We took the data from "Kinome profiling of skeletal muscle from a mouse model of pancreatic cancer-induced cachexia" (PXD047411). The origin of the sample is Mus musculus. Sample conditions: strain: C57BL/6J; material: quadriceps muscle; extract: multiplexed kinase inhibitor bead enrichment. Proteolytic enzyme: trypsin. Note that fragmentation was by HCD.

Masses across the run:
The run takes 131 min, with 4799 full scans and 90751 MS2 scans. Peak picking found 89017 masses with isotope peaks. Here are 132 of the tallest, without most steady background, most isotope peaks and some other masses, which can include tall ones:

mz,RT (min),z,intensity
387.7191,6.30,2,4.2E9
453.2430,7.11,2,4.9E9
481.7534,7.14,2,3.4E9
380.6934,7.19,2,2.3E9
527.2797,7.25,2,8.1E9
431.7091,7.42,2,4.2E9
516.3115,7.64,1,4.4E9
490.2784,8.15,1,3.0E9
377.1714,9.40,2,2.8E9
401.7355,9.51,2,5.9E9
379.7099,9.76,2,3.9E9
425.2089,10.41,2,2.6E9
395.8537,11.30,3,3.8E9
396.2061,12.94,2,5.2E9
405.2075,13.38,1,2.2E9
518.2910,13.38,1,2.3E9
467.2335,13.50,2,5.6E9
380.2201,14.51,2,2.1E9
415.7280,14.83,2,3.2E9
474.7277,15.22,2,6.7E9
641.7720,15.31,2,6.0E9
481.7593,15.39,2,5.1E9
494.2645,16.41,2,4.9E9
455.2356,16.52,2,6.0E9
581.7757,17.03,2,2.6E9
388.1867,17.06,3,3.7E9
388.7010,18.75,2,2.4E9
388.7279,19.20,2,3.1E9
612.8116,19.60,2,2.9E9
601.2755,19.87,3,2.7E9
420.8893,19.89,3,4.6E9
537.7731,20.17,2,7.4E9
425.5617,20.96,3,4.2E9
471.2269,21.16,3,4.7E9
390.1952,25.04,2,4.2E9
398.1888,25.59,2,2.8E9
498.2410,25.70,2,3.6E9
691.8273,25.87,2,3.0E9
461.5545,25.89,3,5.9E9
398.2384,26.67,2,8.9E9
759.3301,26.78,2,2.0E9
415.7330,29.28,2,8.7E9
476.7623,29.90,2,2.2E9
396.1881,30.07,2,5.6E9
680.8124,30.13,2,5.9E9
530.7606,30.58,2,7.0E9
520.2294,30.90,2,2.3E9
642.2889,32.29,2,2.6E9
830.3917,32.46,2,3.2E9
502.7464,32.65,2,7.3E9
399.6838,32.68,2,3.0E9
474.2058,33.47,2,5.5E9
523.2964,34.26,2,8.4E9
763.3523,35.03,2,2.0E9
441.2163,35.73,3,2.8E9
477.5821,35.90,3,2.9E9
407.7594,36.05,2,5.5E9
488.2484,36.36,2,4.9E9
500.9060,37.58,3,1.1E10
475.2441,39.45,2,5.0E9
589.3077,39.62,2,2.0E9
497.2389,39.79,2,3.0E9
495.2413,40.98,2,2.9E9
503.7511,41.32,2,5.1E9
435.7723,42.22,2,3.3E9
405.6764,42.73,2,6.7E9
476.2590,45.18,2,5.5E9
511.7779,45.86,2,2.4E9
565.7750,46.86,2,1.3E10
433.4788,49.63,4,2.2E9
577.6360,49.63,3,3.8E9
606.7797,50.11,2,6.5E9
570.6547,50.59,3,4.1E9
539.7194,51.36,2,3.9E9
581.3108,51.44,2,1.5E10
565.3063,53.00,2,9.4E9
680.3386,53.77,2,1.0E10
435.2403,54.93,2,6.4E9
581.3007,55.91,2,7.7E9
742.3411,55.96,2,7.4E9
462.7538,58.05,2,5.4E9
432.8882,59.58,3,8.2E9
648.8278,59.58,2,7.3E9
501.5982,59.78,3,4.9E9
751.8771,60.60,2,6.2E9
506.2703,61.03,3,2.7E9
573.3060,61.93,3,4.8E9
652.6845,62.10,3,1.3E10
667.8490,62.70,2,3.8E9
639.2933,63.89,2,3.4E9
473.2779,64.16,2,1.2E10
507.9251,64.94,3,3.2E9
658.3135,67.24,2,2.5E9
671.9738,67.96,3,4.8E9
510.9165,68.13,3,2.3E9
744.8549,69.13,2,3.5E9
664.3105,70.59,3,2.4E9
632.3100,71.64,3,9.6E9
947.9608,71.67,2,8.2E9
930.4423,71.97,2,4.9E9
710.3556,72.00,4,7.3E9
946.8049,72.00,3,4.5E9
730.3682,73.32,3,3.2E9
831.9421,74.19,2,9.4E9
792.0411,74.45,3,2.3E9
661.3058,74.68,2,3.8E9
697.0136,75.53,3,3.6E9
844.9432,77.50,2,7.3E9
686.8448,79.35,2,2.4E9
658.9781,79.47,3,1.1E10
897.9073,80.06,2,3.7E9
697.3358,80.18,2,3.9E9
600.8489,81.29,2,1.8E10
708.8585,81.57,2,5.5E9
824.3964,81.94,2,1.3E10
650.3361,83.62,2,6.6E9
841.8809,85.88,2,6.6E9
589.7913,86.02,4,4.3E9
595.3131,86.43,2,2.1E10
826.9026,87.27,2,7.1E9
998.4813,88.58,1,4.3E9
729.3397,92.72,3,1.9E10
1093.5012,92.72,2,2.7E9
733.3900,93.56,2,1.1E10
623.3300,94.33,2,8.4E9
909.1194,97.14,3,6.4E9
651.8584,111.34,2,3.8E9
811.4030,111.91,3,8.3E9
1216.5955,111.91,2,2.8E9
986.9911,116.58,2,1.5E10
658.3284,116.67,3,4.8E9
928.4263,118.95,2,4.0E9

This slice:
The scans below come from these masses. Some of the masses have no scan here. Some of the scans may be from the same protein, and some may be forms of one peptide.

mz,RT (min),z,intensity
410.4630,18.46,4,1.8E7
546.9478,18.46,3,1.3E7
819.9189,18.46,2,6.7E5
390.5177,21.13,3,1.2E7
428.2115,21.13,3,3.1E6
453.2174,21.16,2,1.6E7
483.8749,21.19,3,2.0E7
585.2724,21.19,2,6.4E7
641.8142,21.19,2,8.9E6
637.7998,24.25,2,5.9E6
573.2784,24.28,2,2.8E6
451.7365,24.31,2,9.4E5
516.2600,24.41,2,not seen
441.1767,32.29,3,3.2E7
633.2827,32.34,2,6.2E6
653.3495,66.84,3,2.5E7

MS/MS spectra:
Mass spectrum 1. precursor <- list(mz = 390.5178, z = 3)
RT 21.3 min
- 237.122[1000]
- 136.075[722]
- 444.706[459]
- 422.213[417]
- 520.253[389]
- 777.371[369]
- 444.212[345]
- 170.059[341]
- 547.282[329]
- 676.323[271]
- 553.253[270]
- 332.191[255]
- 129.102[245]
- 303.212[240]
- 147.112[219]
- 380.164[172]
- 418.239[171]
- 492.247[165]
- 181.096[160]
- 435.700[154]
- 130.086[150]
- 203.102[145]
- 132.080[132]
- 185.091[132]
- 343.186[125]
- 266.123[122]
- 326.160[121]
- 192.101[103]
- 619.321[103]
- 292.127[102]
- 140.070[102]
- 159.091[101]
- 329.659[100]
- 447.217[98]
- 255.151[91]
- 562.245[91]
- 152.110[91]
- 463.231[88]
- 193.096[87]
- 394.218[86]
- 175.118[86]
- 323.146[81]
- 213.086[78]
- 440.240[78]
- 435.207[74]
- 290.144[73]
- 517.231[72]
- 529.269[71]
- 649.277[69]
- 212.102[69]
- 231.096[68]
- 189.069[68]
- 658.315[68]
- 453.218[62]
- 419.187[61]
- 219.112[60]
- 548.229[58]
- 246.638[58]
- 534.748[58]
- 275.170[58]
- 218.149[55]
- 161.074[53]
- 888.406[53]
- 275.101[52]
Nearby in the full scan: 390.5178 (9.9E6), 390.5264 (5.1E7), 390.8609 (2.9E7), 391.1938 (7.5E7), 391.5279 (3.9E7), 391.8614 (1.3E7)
Fragment assignments: y1 (147.112); y2 (303.212); y2^2+ (152.110); y3 (418.239); y4 (547.282); y5 (676.323); y6 (777.371); y7^2+ (453.218); y8^2+ (534.748); y1-H2O (129.102); y1-NH3 (130.086); y4-H2O (529.269); y5-H2O (658.315); y5-H2O^2+ (329.659); y7-NH3 (888.406); y7-H2O^2+ (444.212); y7-NH3^2+ (444.706); a2 (237.122); TE-CO internal (203.102); TE-H2O internal (213.086); TE internal (231.096); YQ internal (292.127); imm. Y (136.075)
Candidate: TYQTEEDRK
Confidence in the match: 99%
Lower-ranked matches: n/a

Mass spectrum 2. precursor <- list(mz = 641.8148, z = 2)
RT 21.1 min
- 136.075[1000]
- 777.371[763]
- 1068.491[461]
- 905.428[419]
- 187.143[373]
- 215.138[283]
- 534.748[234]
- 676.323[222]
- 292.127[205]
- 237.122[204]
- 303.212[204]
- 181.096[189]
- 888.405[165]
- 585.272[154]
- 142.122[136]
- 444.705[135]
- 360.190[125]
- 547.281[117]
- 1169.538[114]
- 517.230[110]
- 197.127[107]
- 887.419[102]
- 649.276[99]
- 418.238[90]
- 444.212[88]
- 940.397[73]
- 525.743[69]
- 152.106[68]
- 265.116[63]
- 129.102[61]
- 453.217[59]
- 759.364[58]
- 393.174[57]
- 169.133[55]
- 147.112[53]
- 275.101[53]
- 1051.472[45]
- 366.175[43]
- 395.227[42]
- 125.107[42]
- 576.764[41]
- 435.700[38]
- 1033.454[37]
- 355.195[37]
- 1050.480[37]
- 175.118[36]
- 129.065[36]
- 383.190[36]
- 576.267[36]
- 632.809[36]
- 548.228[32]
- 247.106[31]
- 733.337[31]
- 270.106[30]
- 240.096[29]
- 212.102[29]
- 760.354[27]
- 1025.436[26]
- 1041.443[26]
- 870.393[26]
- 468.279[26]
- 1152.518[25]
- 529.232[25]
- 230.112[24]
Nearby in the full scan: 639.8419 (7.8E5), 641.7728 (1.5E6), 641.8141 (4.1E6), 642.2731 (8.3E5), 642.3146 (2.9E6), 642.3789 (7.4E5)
Relative to scan 1, the neutral mass is about 113.08 Da heavier. The peaks in common include that scan's y1, y2, y3, y4, y5, y6, y7^2+ and y8^2+.
Fragment assignments: y1 (147.112); y2 (303.212); y3 (418.238); y4 (547.281); y5 (676.323); y6 (777.371); y7 (905.428); y7^2+ (453.217); y8 (1068.491); y8^2+ (534.748); y9 (1169.538); y9^2+ (585.272); b2 (215.138); y1-H2O (129.102); y6-H2O (759.364); y7-H2O (887.419); y7-NH3 (888.405); y7-H2O^2+ (444.212); y7-NH3^2+ (444.705); y8-H2O (1050.480); y8-NH3 (1051.472); y8-H2O^2+ (525.743); y9-NH3 (1152.518); y9-H2O^2+ (576.267); y9-NH3^2+ (576.764); b2-H2O (197.127); b3-H2O (360.190); a2 (187.143); parent-H2O^2+ (632.809); QT-H2O internal (212.102); QT internal (230.112); TY-CO internal (237.122); TY-H2O internal (247.106); TY internal (265.116); YQ internal (292.127); TYQ internal (393.174); imm. Y (136.075)
Candidate: LTYQTEEDRK
Confidence in the match: 99%
Lower-ranked matches: n/a

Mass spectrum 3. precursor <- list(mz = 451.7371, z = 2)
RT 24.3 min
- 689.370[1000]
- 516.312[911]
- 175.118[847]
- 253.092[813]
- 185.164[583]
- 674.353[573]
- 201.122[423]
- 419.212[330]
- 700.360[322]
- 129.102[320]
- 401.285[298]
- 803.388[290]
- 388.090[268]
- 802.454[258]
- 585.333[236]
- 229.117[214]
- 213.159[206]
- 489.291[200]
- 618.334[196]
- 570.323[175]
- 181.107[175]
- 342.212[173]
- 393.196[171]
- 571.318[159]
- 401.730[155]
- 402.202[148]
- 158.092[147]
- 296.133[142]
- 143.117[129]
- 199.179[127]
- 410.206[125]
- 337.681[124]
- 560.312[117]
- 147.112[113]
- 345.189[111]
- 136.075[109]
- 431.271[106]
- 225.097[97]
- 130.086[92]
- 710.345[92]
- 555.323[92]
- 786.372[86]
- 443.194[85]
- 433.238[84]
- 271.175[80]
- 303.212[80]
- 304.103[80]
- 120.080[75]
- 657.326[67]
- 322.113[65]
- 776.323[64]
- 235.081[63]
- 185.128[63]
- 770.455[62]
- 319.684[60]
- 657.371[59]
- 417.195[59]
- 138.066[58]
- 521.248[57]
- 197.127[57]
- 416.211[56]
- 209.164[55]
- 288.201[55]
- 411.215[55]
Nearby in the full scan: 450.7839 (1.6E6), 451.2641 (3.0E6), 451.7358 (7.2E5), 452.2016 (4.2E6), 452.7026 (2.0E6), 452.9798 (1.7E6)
Fragment assignments: y1 (175.118); y2 (303.212); y3 (431.271); y4 (560.312); y5 (674.353); y5^2+ (337.681); y6^2+ (402.202); b2 (229.117); y1-NH3 (158.092); y5-NH3 (657.326); y6-NH3 (786.372); y6-H2O^2+ (393.196); b6-H2O (710.345); a2 (201.122)
Candidate: VENEQKR
Confidence in the match: 99%
Lower-ranked matches: n/a

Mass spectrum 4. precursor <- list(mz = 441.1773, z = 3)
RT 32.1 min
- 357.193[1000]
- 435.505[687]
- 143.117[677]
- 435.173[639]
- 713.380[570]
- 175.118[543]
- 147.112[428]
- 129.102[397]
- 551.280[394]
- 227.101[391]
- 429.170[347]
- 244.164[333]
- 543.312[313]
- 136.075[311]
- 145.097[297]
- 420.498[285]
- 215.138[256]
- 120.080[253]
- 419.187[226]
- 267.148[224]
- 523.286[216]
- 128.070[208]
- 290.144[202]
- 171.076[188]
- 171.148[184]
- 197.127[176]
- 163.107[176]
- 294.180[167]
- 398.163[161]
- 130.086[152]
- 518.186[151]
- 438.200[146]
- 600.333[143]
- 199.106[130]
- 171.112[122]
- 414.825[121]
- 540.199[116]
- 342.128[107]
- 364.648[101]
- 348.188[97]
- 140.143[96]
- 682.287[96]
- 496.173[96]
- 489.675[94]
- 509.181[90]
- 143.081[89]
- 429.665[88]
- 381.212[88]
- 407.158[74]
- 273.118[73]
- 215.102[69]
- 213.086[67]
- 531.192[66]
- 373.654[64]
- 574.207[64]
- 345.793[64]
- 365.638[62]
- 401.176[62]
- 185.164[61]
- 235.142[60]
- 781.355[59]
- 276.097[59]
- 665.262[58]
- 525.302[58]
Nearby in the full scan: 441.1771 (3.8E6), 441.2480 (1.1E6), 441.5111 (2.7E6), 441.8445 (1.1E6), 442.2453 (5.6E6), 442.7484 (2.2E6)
Fragment assignments: y1 (175.118); y2 (290.144); y3 (419.187); y7^2+ (489.675); y8^2+ (540.199); y9^3+ (398.163); y2-NH3 (273.118); y3-H2O (401.176); y8-H2O^2+ (531.192); a2 (215.138); parent-H2O^3+ (435.173); parent-NH3^3+ (435.505); imm. Y (136.075)
Candidate: ELTYQTEEDR with a calcium ion in place of two protons (+37.947 Da) (unlocalised)
Confidence in the match: 65%
Lower-ranked matches: n/a

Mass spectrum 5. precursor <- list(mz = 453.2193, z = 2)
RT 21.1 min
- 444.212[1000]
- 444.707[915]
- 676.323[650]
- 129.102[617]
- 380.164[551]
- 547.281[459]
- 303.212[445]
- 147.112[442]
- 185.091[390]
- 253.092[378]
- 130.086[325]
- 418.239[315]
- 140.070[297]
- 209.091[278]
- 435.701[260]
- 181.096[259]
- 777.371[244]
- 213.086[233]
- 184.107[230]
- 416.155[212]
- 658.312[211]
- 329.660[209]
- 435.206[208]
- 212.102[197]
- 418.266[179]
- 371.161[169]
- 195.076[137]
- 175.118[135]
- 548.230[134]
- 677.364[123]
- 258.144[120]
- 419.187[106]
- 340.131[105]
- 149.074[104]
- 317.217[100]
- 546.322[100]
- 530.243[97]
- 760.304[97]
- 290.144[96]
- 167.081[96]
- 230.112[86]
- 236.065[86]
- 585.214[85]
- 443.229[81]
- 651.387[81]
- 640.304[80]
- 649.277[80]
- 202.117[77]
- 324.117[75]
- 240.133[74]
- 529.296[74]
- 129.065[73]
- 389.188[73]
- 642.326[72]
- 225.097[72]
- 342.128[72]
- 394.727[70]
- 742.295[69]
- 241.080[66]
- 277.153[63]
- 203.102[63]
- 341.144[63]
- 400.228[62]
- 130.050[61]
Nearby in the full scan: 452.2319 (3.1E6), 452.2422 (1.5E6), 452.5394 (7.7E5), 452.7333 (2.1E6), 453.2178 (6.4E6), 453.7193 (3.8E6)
Against scan 1, the neutral mass is about 264.11 Da lighter. The two peak together, so the shorter may have broken off the longer in the ion source. Shared peaks include that scan's y1, y2, y3, y4, y5 and y6.
Fragment assignments: y1 (147.112); y2 (303.212); y3 (418.239); y4 (547.281); y5 (676.323); y6 (777.371); y6^2+ (389.188); b2 (230.112); b6^2+ (380.164); y1-H2O (129.102); y1-NH3 (130.086); y3-H2O (400.228); y5-H2O (658.312); y5-H2O^2+ (329.660); b2-H2O (212.102); b2-NH3 (213.086); b3-H2O (341.144); b3-NH3 (342.128); b5-H2O (585.214); b6-NH3 (742.295); b6-H2O^2+ (371.161); a2 (202.117); parent-H2O^2+ (444.212); parent-NH3^2+ (444.707)
Candidate: QTEEDRK
Confidence in the match: 99%
Lower-ranked matches: n/a

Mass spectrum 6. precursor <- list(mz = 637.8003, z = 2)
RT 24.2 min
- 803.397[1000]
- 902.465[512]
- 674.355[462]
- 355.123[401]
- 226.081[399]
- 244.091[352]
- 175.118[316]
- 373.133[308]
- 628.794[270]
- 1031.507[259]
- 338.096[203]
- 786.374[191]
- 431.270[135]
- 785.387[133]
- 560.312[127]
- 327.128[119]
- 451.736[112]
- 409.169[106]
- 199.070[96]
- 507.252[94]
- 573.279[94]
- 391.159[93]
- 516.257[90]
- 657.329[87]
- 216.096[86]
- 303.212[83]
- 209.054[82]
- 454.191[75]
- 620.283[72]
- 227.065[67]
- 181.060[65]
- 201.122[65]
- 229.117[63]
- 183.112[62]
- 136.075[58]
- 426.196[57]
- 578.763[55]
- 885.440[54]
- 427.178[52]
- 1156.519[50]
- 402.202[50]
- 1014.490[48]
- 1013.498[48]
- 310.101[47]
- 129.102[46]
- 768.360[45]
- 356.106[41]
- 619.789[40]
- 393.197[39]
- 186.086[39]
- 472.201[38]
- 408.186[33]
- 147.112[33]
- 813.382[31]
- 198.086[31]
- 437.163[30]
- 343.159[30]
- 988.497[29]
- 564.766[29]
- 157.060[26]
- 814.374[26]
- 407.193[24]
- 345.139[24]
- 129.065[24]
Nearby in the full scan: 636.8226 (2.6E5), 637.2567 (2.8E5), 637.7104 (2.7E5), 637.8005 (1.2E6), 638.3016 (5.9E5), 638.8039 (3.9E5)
Against scan 3, the neutral mass is about 372.13 Da heavier. Recurring here: scan 3's y1, y2, y3, y4, y5 and y6^2+.
Fragment assignments: y1 (175.118); y2 (303.212); y3 (431.270); y4 (560.312); y5 (674.355); y6 (803.397); y6^2+ (402.202); y7 (902.465); y7^2+ (451.736); y8 (1031.507); y8^2+ (516.257); y9^2+ (573.279); b2 (244.091); b3 (373.133); b4 (472.201); y5-NH3 (657.329); y6-H2O (785.387); y6-NH3 (786.374); y6-H2O^2+ (393.197); y7-NH3 (885.440); y8-H2O (1013.498); y8-H2O^2+ (507.252); y9-NH3^2+ (564.766); b2-H2O (226.081); b2-NH3 (227.065); b3-H2O (355.123); b3-NH3 (356.106); b4-H2O (454.191); a2 (216.096); a3 (345.139); parent-H2O^2+ (628.794); EV-CO internal (201.122); EV internal (229.117); NEV internal (343.159)
Candidate: ENEVENEQKR
Confidence in the match: 99%
Lower-ranked matches: n/a

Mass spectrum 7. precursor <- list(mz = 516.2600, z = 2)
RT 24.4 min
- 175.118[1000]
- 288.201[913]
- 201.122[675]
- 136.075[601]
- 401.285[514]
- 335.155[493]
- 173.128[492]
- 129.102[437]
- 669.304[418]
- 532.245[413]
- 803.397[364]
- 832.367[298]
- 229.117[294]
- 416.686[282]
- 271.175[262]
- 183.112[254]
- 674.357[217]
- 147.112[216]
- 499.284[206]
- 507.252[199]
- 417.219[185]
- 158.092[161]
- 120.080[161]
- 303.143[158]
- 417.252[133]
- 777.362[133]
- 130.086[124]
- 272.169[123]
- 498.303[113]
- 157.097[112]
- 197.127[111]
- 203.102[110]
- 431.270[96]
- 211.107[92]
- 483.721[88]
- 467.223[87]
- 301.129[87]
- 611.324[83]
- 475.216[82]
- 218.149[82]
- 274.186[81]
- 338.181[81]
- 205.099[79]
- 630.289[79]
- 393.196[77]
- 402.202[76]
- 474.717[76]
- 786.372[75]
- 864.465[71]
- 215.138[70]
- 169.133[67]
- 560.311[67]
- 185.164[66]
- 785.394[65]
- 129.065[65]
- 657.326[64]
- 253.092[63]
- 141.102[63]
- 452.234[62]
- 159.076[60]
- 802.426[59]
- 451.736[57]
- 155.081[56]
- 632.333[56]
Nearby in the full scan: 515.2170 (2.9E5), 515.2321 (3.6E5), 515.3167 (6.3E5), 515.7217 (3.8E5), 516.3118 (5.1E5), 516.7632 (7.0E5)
Compared with scan 3, this peptide measures about 129.05 Da heavier. The peaks in common include that scan's y1, y3, y4, y5 and y6^2+.
Fragment assignments: y1 (175.118); y3 (431.270); y4 (560.311); y5 (674.357); y6 (803.397); y6^2+ (402.202); y7^2+ (451.736); b2 (229.117); y1-NH3 (158.092); y5-NH3 (657.326); y6-H2O (785.394); y6-NH3 (786.372); y6-H2O^2+ (393.196); b2-H2O (211.107); a2 (201.122); parent-H2O^2+ (507.252); y7^2+ 13C (452.234)
Candidate: EVENEQKR
Confidence in the match: 99%
Lower-ranked matches: n/a

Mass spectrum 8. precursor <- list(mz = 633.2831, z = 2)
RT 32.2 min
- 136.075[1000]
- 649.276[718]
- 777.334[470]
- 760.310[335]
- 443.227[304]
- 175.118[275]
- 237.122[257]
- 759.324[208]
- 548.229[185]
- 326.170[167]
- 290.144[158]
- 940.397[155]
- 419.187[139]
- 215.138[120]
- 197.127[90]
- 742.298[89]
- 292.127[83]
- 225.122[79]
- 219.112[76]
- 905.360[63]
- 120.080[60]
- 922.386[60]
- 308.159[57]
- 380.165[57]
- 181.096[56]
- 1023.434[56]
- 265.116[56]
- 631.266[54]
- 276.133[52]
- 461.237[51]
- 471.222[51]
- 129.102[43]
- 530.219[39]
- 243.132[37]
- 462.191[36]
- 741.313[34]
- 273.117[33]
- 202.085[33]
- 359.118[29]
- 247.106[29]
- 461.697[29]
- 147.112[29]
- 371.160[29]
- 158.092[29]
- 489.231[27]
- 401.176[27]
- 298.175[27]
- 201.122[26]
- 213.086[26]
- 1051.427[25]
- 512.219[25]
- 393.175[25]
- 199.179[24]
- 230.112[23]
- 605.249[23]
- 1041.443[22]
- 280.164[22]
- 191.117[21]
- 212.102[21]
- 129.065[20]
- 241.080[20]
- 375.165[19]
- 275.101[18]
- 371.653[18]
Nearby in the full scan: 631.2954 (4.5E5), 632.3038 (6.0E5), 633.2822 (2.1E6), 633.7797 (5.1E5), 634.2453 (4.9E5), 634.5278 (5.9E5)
Fragment assignments: y1 (175.118); y2 (290.144); y3 (419.187); y4 (548.229); y5 (649.276); y6 (777.334); y7 (940.397); y8 (1023.434); y8^2+ (512.219); b2 (243.132); b3 (326.170); b4 (489.231); y1-NH3 (158.092); y2-NH3 (273.117); y3-H2O (401.176); y4-H2O (530.219); y5-H2O (631.266); y6-H2O (759.324); y6-NH3 (760.310); y6-H2O^2+ (380.165); y7-H2O (922.386); y7-H2O^2+ (461.697); y7-NH3^2+ (462.191); b2-H2O (225.122); b3-H2O (308.159); b4-H2O (471.222); a2 (215.138); a3 (298.175); a4 (461.237); LT(-18.01) internal (197.127); QT-H2O internal (212.102); T(-18.01)Y-CO internal (219.112); QT internal (230.112); T(-18.01)Y internal (247.106); YQ internal (292.127); T(-18.01)YQ internal (375.165); YQT internal (393.175); imm. Y (136.075)
Candidate: ELT(-18.01)YQTEEDR
Confidence in the match: 85%
Lower-ranked matches: n/a

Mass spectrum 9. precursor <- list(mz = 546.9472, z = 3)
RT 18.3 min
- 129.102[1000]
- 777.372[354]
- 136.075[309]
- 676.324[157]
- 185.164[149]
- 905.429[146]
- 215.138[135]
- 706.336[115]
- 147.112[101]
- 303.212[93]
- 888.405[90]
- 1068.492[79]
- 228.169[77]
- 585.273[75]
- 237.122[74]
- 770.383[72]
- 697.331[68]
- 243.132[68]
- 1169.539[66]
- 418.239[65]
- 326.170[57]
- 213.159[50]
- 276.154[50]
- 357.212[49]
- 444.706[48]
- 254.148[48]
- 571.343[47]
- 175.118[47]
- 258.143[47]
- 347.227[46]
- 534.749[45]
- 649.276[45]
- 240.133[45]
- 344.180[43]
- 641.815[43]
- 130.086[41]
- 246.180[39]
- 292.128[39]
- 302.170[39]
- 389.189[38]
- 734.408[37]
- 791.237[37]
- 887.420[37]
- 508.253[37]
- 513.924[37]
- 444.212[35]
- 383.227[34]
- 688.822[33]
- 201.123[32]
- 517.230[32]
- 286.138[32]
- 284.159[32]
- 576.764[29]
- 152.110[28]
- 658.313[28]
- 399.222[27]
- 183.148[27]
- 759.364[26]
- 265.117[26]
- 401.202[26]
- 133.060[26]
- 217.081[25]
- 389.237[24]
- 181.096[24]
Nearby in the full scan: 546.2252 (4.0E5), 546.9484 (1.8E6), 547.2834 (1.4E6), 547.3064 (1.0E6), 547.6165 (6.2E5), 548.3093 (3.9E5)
Relative to scan 2, the neutral mass is about 356.20 Da heavier. The peaks in common include scan 2's y3, y5, y6, y7, y8, y8^2+, y9 and y9^2+. Shifted by that mass: that scan's b2 to 571.343 (b5 here).
Fragment assignments: y1 (147.112); y2 (303.212); y2^2+ (152.110); y3 (418.239); y5 (676.324); y6 (777.372); y6^2+ (389.189); y7 (905.429); y8 (1068.492); y8^2+ (534.749); y9 (1169.539); y9^2+ (585.273); y10^2+ (641.815); y11^2+ (706.336); y12^2+ (770.383); y12^3+ (513.924); b2 (228.169); b3 (357.212); b5 (571.343); b6 (734.408); y1-H2O (129.102); y1-NH3 (130.086); y5-H2O (658.313); y6-H2O (759.364); y7-H2O (887.420); y7-NH3 (888.405); y7-H2O^2+ (444.212); y7-NH3^2+ (444.706); y9-NH3^2+ (576.764); y11-H2O^2+ (697.331); LT internal (215.138); TY-CO internal (237.122); KE-H2O internal (240.133); EL internal (243.132); KE internal (258.143); TY internal (265.117); YQ internal (292.128); ELT-H2O internal (326.170); ELT internal (344.180); imm. Y (136.075)
Candidate: VKELTYQTEEDRK
Confidence in the match: 99%
Lower-ranked matches: n/a

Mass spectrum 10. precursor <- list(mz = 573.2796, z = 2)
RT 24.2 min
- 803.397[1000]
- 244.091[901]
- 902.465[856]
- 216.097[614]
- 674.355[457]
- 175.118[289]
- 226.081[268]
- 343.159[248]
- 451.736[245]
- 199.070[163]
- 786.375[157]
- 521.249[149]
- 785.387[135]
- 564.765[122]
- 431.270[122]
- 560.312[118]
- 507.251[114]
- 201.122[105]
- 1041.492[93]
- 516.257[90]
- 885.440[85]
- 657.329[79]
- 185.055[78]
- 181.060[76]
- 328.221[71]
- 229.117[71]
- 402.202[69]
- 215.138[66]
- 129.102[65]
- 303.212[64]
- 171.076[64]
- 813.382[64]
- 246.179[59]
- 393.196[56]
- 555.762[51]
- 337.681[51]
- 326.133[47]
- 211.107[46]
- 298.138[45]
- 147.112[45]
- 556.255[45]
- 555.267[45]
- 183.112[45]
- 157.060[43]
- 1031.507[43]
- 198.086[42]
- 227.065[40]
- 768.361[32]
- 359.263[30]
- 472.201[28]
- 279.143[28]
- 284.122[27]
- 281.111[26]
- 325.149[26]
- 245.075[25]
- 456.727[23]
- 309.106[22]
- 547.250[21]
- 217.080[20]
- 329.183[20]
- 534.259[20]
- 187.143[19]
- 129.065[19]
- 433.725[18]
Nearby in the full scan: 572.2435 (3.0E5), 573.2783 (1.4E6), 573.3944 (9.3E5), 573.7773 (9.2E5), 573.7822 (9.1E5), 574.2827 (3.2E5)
Compared with scan 7, the neutral mass is about 114.04 Da heavier. The peaks in common include that scan's y1, y3, y4, y5, y6, y6^2+ and y7^2+. Shifted by that mass: that scan's b2 to 343.159 (b3 here).
Fragment assignments: y1 (175.118); y2 (303.212); y3 (431.270); y4 (560.312); y5 (674.355); y5^2+ (337.681); y6 (803.397); y6^2+ (402.202); y7 (902.465); y7^2+ (451.736); y8 (1031.507); y8^2+ (516.257); b2 (244.091); b3 (343.159); b4 (472.201); y5-NH3 (657.329); y6-H2O (785.387); y6-NH3 (786.375); y6-H2O^2+ (393.196); y7-NH3 (885.440); y8-H2O^2+ (507.251); b2-H2O (226.081); b2-NH3 (227.065); b3-H2O (325.149); b3-NH3 (326.133); a2 (216.097); parent-NH3^2+ (564.765); EV-CO internal (201.122); EV-H2O internal (211.107); EV internal (229.117)
Candidate: NEVENEQKR
Confidence in the match: 99%
Lower-ranked matches: n/a

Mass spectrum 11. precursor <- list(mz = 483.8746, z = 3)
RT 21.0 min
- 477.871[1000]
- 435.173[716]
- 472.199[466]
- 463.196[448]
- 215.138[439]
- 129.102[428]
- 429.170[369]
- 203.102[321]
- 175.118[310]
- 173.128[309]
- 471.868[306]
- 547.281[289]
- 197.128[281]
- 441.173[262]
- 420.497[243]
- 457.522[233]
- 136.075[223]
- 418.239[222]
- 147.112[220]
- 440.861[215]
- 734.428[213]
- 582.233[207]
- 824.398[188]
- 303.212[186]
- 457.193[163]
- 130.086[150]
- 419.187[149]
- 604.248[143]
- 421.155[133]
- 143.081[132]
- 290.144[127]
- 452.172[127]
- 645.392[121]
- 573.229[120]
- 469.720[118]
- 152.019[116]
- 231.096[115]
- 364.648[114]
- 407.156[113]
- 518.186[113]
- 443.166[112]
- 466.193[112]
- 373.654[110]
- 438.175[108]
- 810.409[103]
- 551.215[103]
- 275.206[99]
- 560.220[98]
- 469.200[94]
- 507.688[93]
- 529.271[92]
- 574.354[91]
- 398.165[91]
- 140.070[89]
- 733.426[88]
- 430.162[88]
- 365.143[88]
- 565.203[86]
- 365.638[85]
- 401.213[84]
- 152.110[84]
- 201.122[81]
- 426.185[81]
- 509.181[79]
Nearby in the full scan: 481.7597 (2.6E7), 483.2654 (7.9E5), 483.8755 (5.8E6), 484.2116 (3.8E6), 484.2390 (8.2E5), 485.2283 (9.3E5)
Compared with scan 2, this peptide measures about 166.99 Da heavier. The two peak together, so the shorter may have broken off the longer in the ion source. Recurring here: scan 2's y1, y2, y3 and y4.
Fragment assignments: y1 (147.112); y2 (303.212); y2^2+ (152.110); y3 (418.239); y4 (547.281); y9^2+ (604.248); y10^3+ (440.861); y1-H2O (129.102); y1-NH3 (130.086); y3-NH3 (401.213); y4-H2O (529.271); a2 (215.138); parent-H2O^3+ (477.871); imm. Y (136.075)
Candidate: ELTYQTEEDRK and a calcium ion in place of two protons (+37.947 Da), position not fixed by the fragments
Confidence in the match: 75%
Lower-ranked matches: n/a

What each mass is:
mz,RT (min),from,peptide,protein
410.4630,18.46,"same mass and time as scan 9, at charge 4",VKELTYQTEEDRK,Myh4 (or a close relative)
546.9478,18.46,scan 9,VKELTYQTEEDRK,Myh4 (or a close relative)
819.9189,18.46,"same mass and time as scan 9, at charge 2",VKELTYQTEEDRK,Myh4 (or a close relative)
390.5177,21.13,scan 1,TYQTEEDRK,Myh4 (or a close relative)
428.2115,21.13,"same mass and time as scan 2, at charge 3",LTYQTEEDRK,Myh4 (or a close relative)
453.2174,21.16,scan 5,QTEEDRK,Myh4 (or a close relative)
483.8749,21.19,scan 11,"ELTYQTEEDRK plus a calcium ion in place of two protons (+37.947 Da), site not determined (uncertain)","Myh4 (or a close relative), if the peptide is right"
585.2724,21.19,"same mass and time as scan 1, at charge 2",TYQTEEDRK,Myh4 (or a close relative)
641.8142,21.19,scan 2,LTYQTEEDRK,Myh4 (or a close relative)
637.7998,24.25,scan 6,ENEVENEQKR,Myh4
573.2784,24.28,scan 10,NEVENEQKR,Myh4
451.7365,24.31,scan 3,VENEQKR,Myh4 (or a close relative)
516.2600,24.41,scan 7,EVENEQKR,Myh4 (or a close relative)
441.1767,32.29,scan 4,"ELTYQTEEDR, carrying a calcium ion in place of two protons (+37.947 Da) at an undetermined site (uncertain)","Myh4 (or a close relative), if the peptide is right"
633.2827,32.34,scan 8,ELT(-18.01)YQTEEDR,Myh4 (or a close relative)
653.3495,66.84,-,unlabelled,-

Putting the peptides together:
- Scans 1, 2, 3, 5, 6, 7, 8, 9 and 10: 9 peptides of Myosin-4 (Myh4, Q5SX39). These scans cover residues 1827-1836 and 1851-1863 of its 1939 residues. 7 of the peptides could also come from a close relative. Scans 4 and 11 may belong here too.